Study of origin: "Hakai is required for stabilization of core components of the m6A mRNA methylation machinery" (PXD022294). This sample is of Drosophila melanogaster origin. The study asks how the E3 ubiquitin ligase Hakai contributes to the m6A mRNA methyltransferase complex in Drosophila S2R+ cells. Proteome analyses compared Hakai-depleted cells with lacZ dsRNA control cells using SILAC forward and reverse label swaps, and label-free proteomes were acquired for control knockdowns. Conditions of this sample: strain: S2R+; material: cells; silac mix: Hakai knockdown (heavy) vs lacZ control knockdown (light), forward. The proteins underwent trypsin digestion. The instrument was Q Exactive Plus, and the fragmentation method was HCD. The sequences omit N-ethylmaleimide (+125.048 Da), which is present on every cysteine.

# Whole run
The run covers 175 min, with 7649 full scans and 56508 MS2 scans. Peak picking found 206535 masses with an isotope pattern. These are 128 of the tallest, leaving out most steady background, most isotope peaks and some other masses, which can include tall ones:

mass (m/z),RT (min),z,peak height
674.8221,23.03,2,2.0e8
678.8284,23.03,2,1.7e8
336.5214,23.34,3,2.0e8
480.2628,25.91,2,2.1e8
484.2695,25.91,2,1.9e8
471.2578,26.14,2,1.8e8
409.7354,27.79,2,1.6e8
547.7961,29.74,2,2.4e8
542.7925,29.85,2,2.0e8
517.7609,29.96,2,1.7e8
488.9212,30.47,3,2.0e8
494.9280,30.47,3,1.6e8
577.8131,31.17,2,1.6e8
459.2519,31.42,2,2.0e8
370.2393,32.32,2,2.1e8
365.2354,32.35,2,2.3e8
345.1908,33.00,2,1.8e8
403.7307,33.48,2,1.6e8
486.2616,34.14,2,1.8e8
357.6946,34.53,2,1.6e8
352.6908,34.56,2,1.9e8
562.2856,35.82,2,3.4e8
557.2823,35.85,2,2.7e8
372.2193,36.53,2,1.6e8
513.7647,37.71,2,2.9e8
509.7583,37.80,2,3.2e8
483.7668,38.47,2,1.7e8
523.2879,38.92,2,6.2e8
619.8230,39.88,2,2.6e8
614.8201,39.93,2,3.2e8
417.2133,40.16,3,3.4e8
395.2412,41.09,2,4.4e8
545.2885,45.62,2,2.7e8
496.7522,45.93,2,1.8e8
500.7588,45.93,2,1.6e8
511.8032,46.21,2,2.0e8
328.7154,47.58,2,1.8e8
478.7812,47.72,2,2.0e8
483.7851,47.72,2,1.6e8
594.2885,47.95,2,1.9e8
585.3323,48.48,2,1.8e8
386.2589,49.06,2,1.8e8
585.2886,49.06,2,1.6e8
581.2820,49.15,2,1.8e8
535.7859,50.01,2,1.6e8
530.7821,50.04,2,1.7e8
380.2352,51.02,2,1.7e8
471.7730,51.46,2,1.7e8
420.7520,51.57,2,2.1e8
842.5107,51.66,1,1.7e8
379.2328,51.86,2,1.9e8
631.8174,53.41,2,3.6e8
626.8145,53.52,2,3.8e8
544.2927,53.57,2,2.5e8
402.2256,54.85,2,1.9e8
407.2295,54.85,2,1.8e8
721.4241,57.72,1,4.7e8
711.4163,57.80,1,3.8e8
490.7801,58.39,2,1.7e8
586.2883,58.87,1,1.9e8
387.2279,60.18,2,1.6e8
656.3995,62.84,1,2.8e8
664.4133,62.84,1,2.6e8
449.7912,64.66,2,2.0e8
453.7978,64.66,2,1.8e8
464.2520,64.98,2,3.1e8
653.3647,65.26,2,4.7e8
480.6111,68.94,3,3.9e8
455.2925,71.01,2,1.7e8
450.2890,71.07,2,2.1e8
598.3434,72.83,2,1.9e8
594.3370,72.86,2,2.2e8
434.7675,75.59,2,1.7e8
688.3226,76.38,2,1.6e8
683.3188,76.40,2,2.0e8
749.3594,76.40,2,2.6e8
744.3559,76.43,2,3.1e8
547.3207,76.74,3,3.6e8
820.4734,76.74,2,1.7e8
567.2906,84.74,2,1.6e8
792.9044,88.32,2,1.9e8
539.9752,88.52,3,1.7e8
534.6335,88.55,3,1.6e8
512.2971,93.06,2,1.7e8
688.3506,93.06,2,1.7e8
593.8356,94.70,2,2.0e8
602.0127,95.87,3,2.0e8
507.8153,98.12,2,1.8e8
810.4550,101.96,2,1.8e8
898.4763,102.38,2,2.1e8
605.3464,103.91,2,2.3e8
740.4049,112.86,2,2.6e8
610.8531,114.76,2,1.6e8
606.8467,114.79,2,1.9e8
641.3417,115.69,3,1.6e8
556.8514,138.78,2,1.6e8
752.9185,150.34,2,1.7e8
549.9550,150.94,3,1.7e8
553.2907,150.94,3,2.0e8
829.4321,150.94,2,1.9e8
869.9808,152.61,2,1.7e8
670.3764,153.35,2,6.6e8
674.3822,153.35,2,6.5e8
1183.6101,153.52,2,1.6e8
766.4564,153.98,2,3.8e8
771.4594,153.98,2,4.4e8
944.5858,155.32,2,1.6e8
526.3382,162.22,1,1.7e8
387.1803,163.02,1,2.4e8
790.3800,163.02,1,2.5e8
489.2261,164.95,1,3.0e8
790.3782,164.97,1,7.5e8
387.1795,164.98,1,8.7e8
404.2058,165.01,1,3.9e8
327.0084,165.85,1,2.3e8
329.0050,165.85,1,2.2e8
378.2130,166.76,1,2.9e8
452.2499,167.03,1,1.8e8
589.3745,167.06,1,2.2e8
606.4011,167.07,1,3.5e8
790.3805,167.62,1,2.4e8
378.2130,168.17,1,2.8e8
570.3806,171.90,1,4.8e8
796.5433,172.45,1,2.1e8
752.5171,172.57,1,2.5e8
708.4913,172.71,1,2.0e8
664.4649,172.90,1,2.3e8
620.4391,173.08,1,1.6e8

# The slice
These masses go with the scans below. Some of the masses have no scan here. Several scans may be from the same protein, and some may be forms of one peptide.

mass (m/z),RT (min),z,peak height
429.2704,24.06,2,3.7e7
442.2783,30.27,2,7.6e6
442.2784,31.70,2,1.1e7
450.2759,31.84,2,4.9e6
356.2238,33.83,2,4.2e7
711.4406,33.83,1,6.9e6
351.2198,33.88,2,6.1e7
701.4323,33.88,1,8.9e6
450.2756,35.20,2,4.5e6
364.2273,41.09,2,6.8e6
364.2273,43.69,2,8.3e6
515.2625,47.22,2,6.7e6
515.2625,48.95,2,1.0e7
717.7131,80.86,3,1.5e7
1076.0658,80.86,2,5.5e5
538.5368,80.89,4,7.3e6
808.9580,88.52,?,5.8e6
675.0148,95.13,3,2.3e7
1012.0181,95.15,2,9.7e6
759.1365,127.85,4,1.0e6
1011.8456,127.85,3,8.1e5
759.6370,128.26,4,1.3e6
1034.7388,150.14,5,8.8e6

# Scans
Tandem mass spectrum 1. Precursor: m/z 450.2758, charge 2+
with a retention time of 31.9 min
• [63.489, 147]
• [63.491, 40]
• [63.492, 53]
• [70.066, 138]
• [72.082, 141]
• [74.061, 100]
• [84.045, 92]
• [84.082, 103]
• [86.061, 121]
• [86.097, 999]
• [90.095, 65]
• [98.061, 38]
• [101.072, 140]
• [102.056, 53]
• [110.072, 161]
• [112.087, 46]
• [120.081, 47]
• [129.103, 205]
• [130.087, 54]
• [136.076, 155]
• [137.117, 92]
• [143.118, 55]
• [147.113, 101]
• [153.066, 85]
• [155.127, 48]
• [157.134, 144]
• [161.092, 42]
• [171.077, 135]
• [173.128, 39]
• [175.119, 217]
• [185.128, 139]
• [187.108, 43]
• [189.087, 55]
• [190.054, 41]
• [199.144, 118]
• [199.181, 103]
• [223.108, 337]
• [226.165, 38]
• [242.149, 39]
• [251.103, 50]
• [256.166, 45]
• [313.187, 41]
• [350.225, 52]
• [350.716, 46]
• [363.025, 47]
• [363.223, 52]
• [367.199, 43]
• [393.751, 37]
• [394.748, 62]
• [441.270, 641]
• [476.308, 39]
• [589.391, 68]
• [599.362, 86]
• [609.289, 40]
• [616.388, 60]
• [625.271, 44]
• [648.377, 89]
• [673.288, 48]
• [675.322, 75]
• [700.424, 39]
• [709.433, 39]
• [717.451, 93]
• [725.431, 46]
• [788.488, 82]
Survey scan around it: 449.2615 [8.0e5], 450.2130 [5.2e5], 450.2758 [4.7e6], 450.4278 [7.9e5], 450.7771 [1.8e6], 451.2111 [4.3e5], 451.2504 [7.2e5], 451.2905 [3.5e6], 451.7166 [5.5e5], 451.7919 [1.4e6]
Best candidate: [+42.0106]-AGITAIRR (25%); else other (75%)
What each peak is:
- 86.097: imm L/I
- 441.270: prec-H2O++
- 175.119: y1
- 171.077: b2
- 86.061: a1
- 74.061: imm T
- 599.362: y5-NH3
- 153.066: b2-H2O
- 616.388: y5
- 363.223: b7++
- 725.431: b7
- 112.087: imm R-NH3
- 256.166: a3
- 367.199: b4-H2O
- 393.751: y7++

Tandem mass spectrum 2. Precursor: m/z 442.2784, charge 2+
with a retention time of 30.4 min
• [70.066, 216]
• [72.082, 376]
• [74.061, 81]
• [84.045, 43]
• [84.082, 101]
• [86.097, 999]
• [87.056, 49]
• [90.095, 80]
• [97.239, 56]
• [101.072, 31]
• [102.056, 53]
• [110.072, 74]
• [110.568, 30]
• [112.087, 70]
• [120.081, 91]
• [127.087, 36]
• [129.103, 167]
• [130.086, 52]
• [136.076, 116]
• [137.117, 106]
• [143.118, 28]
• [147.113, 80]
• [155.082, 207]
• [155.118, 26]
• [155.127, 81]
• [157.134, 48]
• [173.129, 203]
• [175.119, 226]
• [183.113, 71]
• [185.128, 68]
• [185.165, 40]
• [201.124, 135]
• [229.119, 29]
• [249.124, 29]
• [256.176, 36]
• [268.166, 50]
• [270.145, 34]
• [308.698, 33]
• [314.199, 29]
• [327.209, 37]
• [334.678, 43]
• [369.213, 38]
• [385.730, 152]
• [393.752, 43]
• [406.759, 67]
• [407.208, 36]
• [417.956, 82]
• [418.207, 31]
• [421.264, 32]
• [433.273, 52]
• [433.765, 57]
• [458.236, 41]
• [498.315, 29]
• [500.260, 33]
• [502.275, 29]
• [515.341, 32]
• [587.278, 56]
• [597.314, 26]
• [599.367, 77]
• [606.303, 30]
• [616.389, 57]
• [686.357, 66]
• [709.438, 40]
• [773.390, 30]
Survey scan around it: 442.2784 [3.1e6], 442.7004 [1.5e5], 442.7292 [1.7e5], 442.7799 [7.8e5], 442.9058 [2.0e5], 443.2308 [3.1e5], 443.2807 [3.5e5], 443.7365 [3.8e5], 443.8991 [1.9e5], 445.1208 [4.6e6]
Best candidate: [+26.0157]-AGITAIRR (85%); else other (15%)
What each peak is:
- 86.097: imm L/I
- 175.119: y1
- 70.066: a1
- 155.082: b2
- 74.061: imm T
- 599.367: y5-NH3
- 112.087: imm R-NH3
- 185.128: int(AI)
- 616.389: y5
- 433.765: prec-NH3++
- 433.273: prec-H2O++
- 268.166: b3
- 157.134: int(AI-CO)
- 393.752: y7++
- 709.438: b7
- 369.213: b4
- 127.087: a2
- 308.698: y5++
- 515.341: y4
- 498.315: y4-NH3

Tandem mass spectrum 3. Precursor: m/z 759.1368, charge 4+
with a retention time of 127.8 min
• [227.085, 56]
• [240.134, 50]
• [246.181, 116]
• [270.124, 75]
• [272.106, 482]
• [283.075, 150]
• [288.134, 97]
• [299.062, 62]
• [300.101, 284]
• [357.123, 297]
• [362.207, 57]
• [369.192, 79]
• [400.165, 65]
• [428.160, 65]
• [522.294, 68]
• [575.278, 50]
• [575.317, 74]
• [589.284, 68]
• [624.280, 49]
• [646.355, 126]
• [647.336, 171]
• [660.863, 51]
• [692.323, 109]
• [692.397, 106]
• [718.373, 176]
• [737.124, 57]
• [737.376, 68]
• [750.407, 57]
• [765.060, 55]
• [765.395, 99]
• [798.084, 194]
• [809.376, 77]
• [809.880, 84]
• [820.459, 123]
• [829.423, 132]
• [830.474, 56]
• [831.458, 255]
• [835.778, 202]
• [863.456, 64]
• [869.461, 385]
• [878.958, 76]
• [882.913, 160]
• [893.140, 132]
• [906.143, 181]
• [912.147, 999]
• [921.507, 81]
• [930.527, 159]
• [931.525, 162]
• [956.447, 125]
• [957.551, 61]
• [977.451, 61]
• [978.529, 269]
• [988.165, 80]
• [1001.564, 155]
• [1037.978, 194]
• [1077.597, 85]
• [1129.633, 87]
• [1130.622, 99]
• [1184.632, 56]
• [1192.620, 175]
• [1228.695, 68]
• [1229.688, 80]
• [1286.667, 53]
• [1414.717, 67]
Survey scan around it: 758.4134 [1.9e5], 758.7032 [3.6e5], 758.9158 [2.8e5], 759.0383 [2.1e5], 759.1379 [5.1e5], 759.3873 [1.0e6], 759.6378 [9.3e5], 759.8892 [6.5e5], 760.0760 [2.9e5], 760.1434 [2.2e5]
Best candidate: ACGATIVNRTEELTEKDVGTGAGLFEVK (99%)
What each peak is:
- 912.147: y26+++
- 272.106: a2
- 869.461: y24+++
- 357.123: b3
- 300.101: b2
- 978.529: y10
- 835.778: y23+++
- 798.084: y22+++
- 1192.620: y12
- 893.140: y25+++
- 820.459: y8
- 246.181: y2
- 692.397: y6
- 765.395: y21+++ isotope
- 1077.597: y11
- 921.507: y9
- 988.165: y27+++
- 522.294: y4
- 400.165: a4
- 428.160: b4
- 765.060: y21+++
- 660.863: y13++
- 624.280: b6-H2O
Probable second peptide in the scan: WTVQAVLAGSDQLK (2+, m/z 758.41): b2 288.134, y6 647.336, y7 718.373, y8 831.458, y9 930.527, y10 1001.564, y12 1228.695

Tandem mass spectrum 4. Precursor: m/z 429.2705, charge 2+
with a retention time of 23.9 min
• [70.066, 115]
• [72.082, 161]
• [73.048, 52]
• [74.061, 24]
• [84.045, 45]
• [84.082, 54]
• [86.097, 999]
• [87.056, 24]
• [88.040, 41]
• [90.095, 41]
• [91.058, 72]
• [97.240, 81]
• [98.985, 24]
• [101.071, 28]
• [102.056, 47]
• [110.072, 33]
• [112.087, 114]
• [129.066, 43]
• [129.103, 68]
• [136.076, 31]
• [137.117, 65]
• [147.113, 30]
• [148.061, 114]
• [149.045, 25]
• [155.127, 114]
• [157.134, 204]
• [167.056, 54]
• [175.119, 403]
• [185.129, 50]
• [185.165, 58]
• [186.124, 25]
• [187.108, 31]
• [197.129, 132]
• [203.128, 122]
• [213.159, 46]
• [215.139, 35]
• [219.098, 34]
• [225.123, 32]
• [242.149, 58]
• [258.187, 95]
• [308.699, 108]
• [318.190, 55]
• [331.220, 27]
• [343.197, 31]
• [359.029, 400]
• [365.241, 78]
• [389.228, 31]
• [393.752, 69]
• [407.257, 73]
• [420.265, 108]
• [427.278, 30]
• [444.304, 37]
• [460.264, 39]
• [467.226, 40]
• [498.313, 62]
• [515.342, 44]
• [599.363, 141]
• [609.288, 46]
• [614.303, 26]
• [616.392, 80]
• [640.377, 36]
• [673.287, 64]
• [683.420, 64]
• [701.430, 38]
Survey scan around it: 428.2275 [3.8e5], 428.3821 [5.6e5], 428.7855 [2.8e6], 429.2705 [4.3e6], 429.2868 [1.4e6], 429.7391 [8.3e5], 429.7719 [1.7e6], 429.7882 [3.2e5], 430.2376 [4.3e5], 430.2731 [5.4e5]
Compared with scan 2, this peptide measures about 26.02 Da lighter. The peaks in common include that scan's y1, y4, y5, y5++ and y7++. Moved by the same mass: scan 2's b2 to 129.066, b3 to 242.149, b4 to 343.197, b7 to 683.420.
Best candidate: AGITAIRR (99%)
What each peak is:
- 86.097: imm L/I
- 175.119: y1
- 157.134: int(AI-CO)
- 599.363: y5-NH3
- 197.129: int(IT-H2O)
- 112.087: imm R-NH3
- 308.699: y5++
- 420.265: prec-H2O++
- 616.392: y5
- 365.241: y6++
- 393.752: y7++
- 683.420: b7
- 498.313: y4-NH3
- 242.149: b3
- 185.129: int(AI)
- 515.342: y4
- 129.066: b2
- 444.304: y3
- 215.139: int(IT)
- 343.197: b4
- 427.278: y3-NH3
- 101.071: a2
- 331.220: y2
- 74.061: imm T

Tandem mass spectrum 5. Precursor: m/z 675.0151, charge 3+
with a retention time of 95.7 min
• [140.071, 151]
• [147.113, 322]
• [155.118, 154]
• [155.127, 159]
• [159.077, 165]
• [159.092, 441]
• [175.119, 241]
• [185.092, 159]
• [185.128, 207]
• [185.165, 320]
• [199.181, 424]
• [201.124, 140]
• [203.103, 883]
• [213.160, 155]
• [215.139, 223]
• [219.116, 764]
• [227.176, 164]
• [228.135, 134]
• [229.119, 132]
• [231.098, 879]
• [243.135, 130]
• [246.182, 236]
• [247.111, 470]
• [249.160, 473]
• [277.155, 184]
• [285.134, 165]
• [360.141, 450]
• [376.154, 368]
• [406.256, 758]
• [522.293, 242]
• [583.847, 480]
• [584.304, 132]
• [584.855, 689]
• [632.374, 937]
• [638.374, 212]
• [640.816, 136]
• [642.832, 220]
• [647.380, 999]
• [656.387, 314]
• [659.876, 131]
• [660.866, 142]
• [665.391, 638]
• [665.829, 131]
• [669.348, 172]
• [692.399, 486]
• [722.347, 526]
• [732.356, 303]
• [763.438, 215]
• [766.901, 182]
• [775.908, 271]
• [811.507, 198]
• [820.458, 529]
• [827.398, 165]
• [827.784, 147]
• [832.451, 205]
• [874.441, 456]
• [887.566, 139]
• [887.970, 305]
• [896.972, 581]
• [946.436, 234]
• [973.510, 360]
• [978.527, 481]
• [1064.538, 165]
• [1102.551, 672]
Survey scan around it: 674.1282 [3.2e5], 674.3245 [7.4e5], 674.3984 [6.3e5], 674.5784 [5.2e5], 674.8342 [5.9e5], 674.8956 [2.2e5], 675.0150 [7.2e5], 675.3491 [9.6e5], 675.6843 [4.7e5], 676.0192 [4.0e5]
Compared with scan 3, the neutral mass is about 1010.49 Da lighter. Recurring here: that scan's y2, y4, y6, y8, y10 and y13++.
Best candidate: TEELTEKDVGTGAGLFEVK (99%)
What each peak is:
- 203.103: a2
- 231.098: b2
- 896.972: y17++
- 820.458: y8
- 692.399: y6
- 978.527: y10
- 360.141: b3
- 147.113: y1
- 887.970: y17-H2O++
- 775.908: y15++
- 522.293: y4
- 246.182: y2
- 946.436: b8
- 763.438: y7
- 832.451: y16++
- 766.901: y15-H2O++
- 660.866: y13++

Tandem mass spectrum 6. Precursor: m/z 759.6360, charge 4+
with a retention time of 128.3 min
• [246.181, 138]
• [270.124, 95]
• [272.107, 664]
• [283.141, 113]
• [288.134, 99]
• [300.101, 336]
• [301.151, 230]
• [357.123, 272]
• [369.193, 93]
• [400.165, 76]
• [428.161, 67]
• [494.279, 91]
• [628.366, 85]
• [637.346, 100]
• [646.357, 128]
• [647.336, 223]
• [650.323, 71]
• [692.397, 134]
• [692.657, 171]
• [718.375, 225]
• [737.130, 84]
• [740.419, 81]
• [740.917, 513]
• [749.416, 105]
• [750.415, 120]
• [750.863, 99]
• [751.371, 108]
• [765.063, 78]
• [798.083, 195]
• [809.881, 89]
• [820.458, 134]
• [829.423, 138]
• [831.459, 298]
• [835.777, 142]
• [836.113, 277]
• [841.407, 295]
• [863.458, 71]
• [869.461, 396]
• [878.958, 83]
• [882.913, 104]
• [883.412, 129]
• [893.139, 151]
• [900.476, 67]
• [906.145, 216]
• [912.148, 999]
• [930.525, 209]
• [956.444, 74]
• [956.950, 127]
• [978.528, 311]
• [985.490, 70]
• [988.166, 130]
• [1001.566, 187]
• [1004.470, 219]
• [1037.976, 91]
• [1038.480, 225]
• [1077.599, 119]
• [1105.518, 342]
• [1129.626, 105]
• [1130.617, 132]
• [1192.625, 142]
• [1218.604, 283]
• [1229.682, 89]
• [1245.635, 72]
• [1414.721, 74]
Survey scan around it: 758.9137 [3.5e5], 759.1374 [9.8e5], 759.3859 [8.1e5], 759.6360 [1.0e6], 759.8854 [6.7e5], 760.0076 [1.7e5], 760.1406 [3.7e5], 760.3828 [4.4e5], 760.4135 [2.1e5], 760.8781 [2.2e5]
Best candidate: ACGATIVN[+0.9840]RTEELTEKDVGTGAGLFEVK as its M+1 isotope (60%); else ACGATIVNRTEELTEKDVGTGAGLFEVK as its M+2 isotope (30%)
What each peak is for the leading candidate:
- 272.107: a2
- 300.101: b2
- 978.528: y10
- 836.113: y23+++
- 357.123: b3
- 1192.625: y12
- 246.181: y2
- 692.397: y6
- 820.458: y8
- 1077.599: y11
- 400.165: a4
- 428.161: b4

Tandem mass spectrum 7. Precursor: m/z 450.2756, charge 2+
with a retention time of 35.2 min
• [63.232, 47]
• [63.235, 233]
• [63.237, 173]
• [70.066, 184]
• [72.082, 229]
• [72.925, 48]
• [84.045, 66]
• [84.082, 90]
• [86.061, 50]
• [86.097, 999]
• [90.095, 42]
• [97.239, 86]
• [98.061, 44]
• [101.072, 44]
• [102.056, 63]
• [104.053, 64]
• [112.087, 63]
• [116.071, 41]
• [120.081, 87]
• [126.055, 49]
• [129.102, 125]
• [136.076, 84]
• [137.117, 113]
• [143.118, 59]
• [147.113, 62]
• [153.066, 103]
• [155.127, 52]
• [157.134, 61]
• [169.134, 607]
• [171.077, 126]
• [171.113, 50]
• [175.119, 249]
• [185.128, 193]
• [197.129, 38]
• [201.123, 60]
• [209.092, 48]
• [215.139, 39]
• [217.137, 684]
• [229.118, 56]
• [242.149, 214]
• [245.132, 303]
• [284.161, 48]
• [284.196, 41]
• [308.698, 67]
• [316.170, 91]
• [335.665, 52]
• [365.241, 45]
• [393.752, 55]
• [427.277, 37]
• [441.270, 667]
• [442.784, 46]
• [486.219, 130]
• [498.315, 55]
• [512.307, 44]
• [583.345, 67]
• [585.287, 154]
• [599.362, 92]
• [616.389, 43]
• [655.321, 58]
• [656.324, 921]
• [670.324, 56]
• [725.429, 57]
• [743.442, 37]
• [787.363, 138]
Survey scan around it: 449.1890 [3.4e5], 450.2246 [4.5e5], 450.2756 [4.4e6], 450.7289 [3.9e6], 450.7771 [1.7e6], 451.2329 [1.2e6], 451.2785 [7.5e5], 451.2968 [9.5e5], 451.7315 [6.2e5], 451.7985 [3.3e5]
Best candidate: [+42.0106]-AGITAIRR (45%); else other (55%)
What each peak is:
- 86.097: imm L/I
- 441.270: prec-H2O++
- 175.119: y1
- 171.077: b2
- 153.066: b2-H2O
- 599.362: y5-NH3
- 308.698: y5++
- 112.087: imm R-NH3
- 725.429: b7
- 393.752: y7++
- 498.315: y4-NH3
- 86.061: a1
- 284.161: b3
- 365.241: y6++
- 616.389: y5
- 427.277: y3-NH3

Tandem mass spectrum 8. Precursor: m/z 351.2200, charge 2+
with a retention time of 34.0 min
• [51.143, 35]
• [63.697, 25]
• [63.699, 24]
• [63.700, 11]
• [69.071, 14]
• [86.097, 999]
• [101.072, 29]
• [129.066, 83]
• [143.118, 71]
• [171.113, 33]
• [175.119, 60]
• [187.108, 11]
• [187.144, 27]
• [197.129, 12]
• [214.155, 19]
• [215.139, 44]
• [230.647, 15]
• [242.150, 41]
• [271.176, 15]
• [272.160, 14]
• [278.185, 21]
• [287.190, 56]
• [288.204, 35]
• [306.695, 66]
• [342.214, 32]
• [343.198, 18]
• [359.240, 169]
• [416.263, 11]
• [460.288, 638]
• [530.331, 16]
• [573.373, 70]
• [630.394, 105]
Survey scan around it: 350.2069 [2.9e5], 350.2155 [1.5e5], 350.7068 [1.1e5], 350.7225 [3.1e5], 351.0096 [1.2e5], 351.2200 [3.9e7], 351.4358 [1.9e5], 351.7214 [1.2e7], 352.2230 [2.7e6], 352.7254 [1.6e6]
Compared with scan 4, the neutral mass is about 156.10 Da lighter. Recurring here: scan 4's b2, b3, b4 and y1. Shifted by that mass, divided by the ion's charge: scan 4's y3 to 288.204 (y2 here), y4 to 359.240 (y3 here), y5 to 460.288 (y4 here), y5++ to 230.647 (y4++ here), y6++ to 287.190 (y5++ here).
Best candidate: AGITAIR (99%)
What each peak is:
- 86.097: imm L/I
- 460.288: y4
- 359.240: y3
- 630.394: y6
- 129.066: b2
- 143.118: int(GI-CO)
- 573.373: y5
- 306.695: y6-H2O++
- 175.119: y1
- 287.190: y5++
- 215.139: int(IT)
- 242.150: b3
- 288.204: y2
- 171.113: int(GI)
- 342.214: prec-H2O++
- 101.072: a2
- 187.144: int(IT-CO)
- 278.185: y5-H2O++
- 214.155: a3
- 343.198: b4
- 271.176: y2-NH3
- 230.647: y4++
- 272.160: int(GIT)
- 197.129: int(IT-H2O)

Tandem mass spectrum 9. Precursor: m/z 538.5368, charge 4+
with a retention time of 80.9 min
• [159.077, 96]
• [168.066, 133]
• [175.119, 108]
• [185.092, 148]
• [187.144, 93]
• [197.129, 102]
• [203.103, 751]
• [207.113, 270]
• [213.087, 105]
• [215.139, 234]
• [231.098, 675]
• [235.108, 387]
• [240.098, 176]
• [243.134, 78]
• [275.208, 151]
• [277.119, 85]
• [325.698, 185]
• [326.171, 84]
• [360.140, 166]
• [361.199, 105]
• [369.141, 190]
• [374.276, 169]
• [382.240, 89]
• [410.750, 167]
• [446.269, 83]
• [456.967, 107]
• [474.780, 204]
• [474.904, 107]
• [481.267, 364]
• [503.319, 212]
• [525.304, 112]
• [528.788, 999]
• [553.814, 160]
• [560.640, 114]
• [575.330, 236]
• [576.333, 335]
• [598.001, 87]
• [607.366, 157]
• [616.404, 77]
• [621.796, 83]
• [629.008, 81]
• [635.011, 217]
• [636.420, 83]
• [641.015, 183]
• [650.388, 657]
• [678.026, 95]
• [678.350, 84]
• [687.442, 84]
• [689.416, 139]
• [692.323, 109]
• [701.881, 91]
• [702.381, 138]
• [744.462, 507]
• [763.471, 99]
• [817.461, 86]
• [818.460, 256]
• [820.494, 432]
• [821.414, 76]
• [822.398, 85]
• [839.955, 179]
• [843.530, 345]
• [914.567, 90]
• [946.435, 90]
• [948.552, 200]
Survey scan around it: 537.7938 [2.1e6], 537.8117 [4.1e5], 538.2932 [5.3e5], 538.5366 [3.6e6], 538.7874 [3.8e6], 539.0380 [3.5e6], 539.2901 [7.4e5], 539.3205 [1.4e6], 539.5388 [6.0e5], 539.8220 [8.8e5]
Compared with scan 5, this peptide measures about 128.09 Da heavier. Recurring here: that scan's b2, b3 and b8. Moved by the same mass: that scan's y1 to 275.208 (y2 here), y2 to 374.276 (y3 here), y4 to 650.388 (y5 here), y6 to 820.494 (y7 here), y8 to 948.552 (y9 here).
Best candidate: TEELTEKDVGTGAGLFEVKK (99%)
What each peak is:
- 203.103: a2
- 231.098: b2
- 650.388: y5
- 820.494: y7
- 215.139: int(LT)
- 503.319: y4
- 474.780: y9++
- 948.552: y9
- 325.698: y5++
- 641.015: y18+++
- 839.955: y16++
- 374.276: y3
- 410.750: y7++
- 360.140: b3
- 553.814: y11++
- 275.208: y2
- 525.304: y10++
- 213.087: b2-H2O
- 197.129: int(LT-H2O)
- 763.471: y6
- 159.077: int(GT)
- 187.144: int(LT-CO)
- 946.435: b8
- 382.240: y6++
- 598.001: y17+++
- 277.119: int(FE)
- 446.269: y8++
- 621.796: b12-H2O++
- 243.134: int(EL)
Probable second peptide in the scan: YAVGAAATILK (2+, m/z 539.32): b2 235.108, y6 616.404, y7 687.442, y8 744.462, y9 843.530, y10 914.567

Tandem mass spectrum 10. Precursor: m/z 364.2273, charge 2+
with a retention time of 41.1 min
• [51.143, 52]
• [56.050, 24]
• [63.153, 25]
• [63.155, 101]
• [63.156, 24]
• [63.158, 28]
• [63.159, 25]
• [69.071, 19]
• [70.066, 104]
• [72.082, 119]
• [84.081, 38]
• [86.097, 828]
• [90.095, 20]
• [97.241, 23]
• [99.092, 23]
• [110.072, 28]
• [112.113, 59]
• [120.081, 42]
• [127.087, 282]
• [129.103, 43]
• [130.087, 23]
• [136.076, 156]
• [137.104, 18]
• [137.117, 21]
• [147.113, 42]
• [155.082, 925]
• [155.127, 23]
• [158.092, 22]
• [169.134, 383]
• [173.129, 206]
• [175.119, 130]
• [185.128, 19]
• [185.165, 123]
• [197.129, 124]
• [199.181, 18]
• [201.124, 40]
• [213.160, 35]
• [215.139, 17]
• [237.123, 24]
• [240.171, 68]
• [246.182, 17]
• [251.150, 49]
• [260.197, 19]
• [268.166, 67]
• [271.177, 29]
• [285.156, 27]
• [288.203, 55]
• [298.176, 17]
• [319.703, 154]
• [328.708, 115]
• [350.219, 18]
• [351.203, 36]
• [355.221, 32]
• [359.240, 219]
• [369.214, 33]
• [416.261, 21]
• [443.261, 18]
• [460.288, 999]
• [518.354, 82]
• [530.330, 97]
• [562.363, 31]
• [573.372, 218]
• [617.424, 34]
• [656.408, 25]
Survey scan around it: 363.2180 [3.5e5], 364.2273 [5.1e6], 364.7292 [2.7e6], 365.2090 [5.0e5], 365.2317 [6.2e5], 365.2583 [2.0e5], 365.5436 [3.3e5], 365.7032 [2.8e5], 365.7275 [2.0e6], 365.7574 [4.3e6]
Best candidate: unknown

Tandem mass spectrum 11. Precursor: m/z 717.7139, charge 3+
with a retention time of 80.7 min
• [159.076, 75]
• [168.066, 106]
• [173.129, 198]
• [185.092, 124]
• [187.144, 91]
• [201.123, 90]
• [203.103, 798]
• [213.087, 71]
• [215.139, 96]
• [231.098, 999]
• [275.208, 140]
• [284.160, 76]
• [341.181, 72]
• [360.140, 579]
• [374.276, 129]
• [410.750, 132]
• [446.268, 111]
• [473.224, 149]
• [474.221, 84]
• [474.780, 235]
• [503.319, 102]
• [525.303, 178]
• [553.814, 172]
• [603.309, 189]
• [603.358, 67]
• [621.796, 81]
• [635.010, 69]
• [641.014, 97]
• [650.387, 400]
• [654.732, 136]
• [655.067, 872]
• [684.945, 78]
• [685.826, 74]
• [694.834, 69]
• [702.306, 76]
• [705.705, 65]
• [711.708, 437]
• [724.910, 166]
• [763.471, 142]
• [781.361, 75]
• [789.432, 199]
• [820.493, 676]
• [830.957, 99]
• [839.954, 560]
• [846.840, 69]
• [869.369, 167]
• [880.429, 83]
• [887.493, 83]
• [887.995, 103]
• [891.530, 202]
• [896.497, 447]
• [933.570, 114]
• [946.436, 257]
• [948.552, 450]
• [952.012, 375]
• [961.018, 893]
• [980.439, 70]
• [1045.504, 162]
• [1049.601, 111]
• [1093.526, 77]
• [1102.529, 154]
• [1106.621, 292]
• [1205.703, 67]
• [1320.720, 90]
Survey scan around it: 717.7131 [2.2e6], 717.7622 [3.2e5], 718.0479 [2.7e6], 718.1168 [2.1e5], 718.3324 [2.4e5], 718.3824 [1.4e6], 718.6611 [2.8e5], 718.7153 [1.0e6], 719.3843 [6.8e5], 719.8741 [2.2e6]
The same neutral mass as scan 9, at another charge and at about the same time. Recurring here: scan 9's y7++, y8++, y9, y9++, y10++, y11++, y16++ and y18+++.
Best candidate: TEELTEKDVGTGAGLFEVKK (99%)
What each peak is:
- 231.098: b2
- 961.018: y18++
- 203.103: a2
- 820.493: y7
- 360.140: b3
- 839.954: y16++
- 948.552: y9
- 896.497: y17++
- 711.708: prec-H2O+++
- 650.387: y5
- 952.012: y18-H2O++
- 1106.621: y11
- 946.436: b8
- 474.780: y9++
- 891.530: y8
- 789.432: y15++
- 525.303: y10++
- 553.814: y11++
- 724.910: y14++
- 1045.504: b9
- 1102.529: b10
- 473.224: b4
- 763.471: y6
- 275.208: y2
- 410.750: y7++
- 374.276: y3
- 446.268: y8++
- 1049.601: y10
- 887.995: y17-H2O++ isotope
- 503.319: y4
- 641.014: y18+++
- 215.139: int(LT)
- 187.144: int(LT-CO)
- 1320.720: y13
- 474.221: int(TEKD)
- 887.493: y17-H2O++
- 880.429: b17-H2O++
- 621.796: b12-H2O++
- 159.076: int(GT)
- 685.826: b14-H2O++
- 213.087: b2-H2O
- 694.834: b14++

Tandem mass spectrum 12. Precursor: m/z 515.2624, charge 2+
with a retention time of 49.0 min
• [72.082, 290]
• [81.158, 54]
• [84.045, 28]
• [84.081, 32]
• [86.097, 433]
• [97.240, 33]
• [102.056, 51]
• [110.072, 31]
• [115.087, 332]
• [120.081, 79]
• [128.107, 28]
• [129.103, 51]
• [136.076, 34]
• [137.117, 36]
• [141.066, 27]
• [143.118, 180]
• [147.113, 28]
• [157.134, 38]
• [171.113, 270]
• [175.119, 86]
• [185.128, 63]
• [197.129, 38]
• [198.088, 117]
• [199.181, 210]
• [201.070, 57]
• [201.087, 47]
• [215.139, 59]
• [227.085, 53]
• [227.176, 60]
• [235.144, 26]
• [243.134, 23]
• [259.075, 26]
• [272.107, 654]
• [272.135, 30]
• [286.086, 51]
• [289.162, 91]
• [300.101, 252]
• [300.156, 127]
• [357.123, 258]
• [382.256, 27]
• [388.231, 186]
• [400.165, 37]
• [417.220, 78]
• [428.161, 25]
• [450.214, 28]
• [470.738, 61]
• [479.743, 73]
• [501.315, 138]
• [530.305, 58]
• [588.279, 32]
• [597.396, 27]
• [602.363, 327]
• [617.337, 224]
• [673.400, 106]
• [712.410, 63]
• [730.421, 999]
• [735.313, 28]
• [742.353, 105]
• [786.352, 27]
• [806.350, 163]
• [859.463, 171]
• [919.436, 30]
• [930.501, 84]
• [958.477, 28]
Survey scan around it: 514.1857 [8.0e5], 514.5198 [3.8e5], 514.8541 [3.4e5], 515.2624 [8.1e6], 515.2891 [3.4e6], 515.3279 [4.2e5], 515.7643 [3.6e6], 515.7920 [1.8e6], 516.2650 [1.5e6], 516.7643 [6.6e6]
Relative to scan 3, the neutral mass is about 2004.01 Da lighter. Shared peaks include that scan's b2, b3 and b4.
Best candidate: ACGATIVNR (99%)
What each peak is:
- 730.421: y7
- 272.107: a2
- 86.097: imm L/I
- 602.363: y5
- 72.082: imm V
- 357.123: b3
- 300.101: b2
- 388.231: y3
- 501.315: y4
- 673.400: y6
- 289.162: y2
- 175.119: y1
- 479.743: y8++
- 712.410: y7-H2O
- 470.738: y8-H2O++
- 215.139: int(TI)
- 286.086: int(CG)
- 197.129: int(TI-H2O)
- 400.165: a4
- 272.135: y2-NH3
- 958.477: y8
- 428.161: b4
Probable second peptide in the scan: VAELSLQNR (2+, m/z 515.29): b2 171.113, b3 300.156, y3 417.220, y4 530.305, y5 617.337, y7 859.463, y8 930.501

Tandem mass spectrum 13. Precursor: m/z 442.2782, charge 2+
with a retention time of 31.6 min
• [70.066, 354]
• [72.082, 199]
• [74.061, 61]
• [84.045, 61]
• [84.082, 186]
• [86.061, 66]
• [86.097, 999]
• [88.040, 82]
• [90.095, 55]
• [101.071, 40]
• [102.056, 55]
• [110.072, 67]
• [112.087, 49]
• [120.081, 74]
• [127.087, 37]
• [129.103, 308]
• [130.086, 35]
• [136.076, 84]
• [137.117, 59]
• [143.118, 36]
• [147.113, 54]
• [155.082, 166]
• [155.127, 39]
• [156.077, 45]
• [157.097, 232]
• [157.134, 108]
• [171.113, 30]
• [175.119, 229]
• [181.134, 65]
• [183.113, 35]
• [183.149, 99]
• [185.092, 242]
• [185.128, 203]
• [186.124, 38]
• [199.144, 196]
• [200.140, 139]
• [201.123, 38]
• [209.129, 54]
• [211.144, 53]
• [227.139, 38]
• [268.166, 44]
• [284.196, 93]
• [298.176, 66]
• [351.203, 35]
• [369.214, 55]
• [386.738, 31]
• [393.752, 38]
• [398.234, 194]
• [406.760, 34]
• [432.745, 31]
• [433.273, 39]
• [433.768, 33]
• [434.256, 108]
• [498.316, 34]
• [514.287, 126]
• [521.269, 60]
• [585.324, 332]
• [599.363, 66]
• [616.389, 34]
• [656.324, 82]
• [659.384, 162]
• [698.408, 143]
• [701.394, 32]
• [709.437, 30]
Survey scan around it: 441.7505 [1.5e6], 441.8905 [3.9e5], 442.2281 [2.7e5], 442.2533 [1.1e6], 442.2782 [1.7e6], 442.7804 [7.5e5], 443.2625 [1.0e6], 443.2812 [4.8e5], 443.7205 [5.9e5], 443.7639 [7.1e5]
The same precursor as scan 2. Shared peaks include scan 2's b2, b3, b4, b7, y1, y5 and y7++.
Best candidate: [+26.0157]-AGITAIRR (55%); else other (45%)
What each peak is:
- 86.097: imm L/I
- 70.066: a1
- 175.119: y1
- 155.082: b2
- 599.363: y5-NH3
- 74.061: imm T
- 369.214: b4
- 112.087: imm R-NH3
- 268.166: b3
- 433.273: prec-H2O++
- 393.752: y7++
- 127.087: a2
- 351.203: b4-H2O
- 616.389: y5
- 498.316: y4-NH3
- 433.768: prec-NH3++
- 709.437: b7

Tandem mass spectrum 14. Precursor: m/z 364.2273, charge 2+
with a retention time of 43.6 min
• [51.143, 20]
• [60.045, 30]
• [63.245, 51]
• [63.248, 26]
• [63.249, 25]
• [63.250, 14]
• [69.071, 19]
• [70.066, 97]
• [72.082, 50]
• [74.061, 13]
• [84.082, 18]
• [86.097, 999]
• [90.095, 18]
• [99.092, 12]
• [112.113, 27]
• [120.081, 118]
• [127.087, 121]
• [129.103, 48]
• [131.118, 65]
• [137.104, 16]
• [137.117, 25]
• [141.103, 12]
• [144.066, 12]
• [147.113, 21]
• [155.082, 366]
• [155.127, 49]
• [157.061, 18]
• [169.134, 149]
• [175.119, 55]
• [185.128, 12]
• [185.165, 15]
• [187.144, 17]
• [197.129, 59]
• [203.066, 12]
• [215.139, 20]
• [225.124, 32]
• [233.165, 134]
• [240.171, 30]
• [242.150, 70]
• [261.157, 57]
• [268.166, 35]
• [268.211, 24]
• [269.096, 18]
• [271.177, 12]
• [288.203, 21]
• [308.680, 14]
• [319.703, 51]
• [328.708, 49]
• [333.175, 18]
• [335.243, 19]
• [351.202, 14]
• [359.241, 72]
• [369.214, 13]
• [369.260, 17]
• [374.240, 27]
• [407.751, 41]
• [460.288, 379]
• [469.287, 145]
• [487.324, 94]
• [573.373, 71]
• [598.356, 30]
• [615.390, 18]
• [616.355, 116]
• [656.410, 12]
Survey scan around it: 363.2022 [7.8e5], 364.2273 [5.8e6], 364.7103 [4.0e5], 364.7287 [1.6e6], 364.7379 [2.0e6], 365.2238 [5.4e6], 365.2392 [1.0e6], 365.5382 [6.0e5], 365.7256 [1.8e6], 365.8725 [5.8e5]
Best candidate: no peptide assigned

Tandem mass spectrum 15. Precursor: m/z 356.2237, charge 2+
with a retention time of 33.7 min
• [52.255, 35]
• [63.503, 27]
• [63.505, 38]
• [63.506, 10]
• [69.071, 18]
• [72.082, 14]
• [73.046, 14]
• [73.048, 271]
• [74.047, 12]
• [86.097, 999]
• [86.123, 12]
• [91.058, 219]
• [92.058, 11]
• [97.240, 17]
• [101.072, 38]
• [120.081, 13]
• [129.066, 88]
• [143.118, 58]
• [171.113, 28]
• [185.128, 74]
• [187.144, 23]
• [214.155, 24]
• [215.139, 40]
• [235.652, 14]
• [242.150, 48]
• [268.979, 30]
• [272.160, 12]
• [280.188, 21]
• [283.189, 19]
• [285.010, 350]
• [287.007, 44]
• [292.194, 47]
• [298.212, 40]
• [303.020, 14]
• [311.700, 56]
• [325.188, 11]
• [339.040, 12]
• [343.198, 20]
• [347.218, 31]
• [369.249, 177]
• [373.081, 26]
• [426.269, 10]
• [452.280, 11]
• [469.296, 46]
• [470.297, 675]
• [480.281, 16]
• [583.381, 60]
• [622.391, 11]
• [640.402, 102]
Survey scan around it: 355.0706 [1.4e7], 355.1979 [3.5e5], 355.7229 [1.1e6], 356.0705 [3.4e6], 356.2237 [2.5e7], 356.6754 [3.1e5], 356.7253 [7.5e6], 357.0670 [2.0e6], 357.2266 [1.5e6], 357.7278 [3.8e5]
Relative to scan 8, the neutral mass is about 10.01 Da heavier. Shared peaks include that scan's b2, b3 and b4. Shifted by that mass, divided by the ion's charge: scan 8's y1 to 185.128, y2 to 298.212, y3 to 369.249, y4 to 470.297, y4++ to 235.652.
Best candidate: AGITAIR[+10.0083] (99%)
What each peak is:
- 86.097: imm L/I
- 470.297: y4
- 369.249: y3
- 640.402: y6
- 129.066: b2
- 185.128: y1
- 583.381: y5
- 143.118: int(GI-CO)
- 311.700: y6-H2O++
- 242.150: b3
- 292.194: y5++
- 215.139: int(IT)
- 298.212: y2
- 101.072: a2
- 347.218: prec-H2O++
- 171.113: int(GI)
- 214.155: a3
- 187.144: int(IT-CO)
- 343.198: b4
- 283.189: y5-H2O++
- 235.652: y4++
- 272.160: int(GIT)
- 622.391: y6-H2O
- 325.188: b4-H2O

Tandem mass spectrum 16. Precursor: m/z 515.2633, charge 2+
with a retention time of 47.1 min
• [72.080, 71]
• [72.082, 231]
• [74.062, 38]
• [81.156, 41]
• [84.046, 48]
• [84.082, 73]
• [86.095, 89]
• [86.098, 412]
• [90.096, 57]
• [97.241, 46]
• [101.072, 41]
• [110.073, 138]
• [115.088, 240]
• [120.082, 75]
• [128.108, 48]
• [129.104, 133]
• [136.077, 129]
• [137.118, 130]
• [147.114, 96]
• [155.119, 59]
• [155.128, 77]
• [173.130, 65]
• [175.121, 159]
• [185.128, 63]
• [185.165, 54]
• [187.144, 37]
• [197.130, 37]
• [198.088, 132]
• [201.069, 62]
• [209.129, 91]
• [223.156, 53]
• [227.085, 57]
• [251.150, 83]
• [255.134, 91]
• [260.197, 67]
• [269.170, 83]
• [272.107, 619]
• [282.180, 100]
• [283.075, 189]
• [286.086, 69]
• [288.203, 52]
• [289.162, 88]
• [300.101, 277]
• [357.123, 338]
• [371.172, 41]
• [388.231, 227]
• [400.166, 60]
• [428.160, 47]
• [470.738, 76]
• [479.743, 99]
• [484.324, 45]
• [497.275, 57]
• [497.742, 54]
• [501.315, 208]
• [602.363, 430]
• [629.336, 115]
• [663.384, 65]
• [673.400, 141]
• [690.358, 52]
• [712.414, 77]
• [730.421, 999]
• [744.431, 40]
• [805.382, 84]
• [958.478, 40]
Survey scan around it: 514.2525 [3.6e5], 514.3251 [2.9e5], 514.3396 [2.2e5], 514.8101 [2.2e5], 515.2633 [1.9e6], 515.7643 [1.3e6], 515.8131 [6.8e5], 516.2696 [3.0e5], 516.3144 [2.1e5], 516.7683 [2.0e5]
The same precursor as scan 12, but 2 min earlier. Shared peaks include that scan's y2, y3, y4, y5, y6, y7, y8 and y8++.
Best candidate: ACGATIVNR (99%)
What each peak is:
- 730.421: y7
- 272.107: a2
- 602.363: y5
- 357.123: b3
- 300.101: b2
- 388.231: y3
- 501.315: y4
- 175.121: y1
- 673.400: y6
- 479.743: y8++
- 86.095: imm L/I
- 289.162: y2
- 712.414: y7-H2O
- 470.738: y8-H2O++
- 72.080: imm V
- 286.086: int(CG)
- 400.166: a4
- 428.160: b4
- 958.478: y8

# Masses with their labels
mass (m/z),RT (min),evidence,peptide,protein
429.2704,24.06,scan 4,AGITAIRR,CCT3
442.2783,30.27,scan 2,[+26.0157]-AGITAIRR,CCT3
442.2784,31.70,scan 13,[+26.0157]-AGITAIRR (uncertain),"CCT3, if the peptide is right"
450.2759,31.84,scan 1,[+42.0106]-AGITAIRR (only a guess),"CCT3, if the peptide is right"
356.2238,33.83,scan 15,AGITAIR[+10.0083],CCT3
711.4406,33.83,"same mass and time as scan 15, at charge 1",AGITAIR[+10.0083],CCT3
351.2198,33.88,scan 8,AGITAIR,CCT3
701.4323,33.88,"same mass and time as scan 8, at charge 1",AGITAIR,CCT3
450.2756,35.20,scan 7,[+42.0106]-AGITAIRR (only a guess),"CCT3, if the peptide is right"
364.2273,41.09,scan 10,unassigned,-
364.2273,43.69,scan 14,unassigned,-
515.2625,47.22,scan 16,ACGATIVNR,CCT3
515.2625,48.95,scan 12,ACGATIVNR,CCT3
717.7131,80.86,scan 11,TEELTEKDVGTGAGLFEVKK,CCT3
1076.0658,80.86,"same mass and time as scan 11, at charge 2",TEELTEKDVGTGAGLFEVKK,CCT3
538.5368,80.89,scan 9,TEELTEKDVGTGAGLFEVKK,CCT3
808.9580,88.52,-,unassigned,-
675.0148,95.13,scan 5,TEELTEKDVGTGAGLFEVK,CCT3
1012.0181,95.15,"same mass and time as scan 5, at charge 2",TEELTEKDVGTGAGLFEVK,CCT3
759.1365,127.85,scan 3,ACGATIVNRTEELTEKDVGTGAGLFEVK,CCT3
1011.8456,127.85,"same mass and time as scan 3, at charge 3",ACGATIVNRTEELTEKDVGTGAGLFEVK,CCT3
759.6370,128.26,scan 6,ACGATIVN[+0.9840]RTEELTEKDVGTGAGLFEVK as its M+1 isotope (uncertain),CCT3
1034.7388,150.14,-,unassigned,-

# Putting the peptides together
- Scans 2, 3, 4, 5, 6, 8, 9, 11, 12, 15 and 16: 6 peptides of T-complex protein 1 subunit gamma (CCT3, P48605). These scans cover residues 309-316 and 328-356 of its 544 residues. Scans 1, 7 and 13 may belong here too.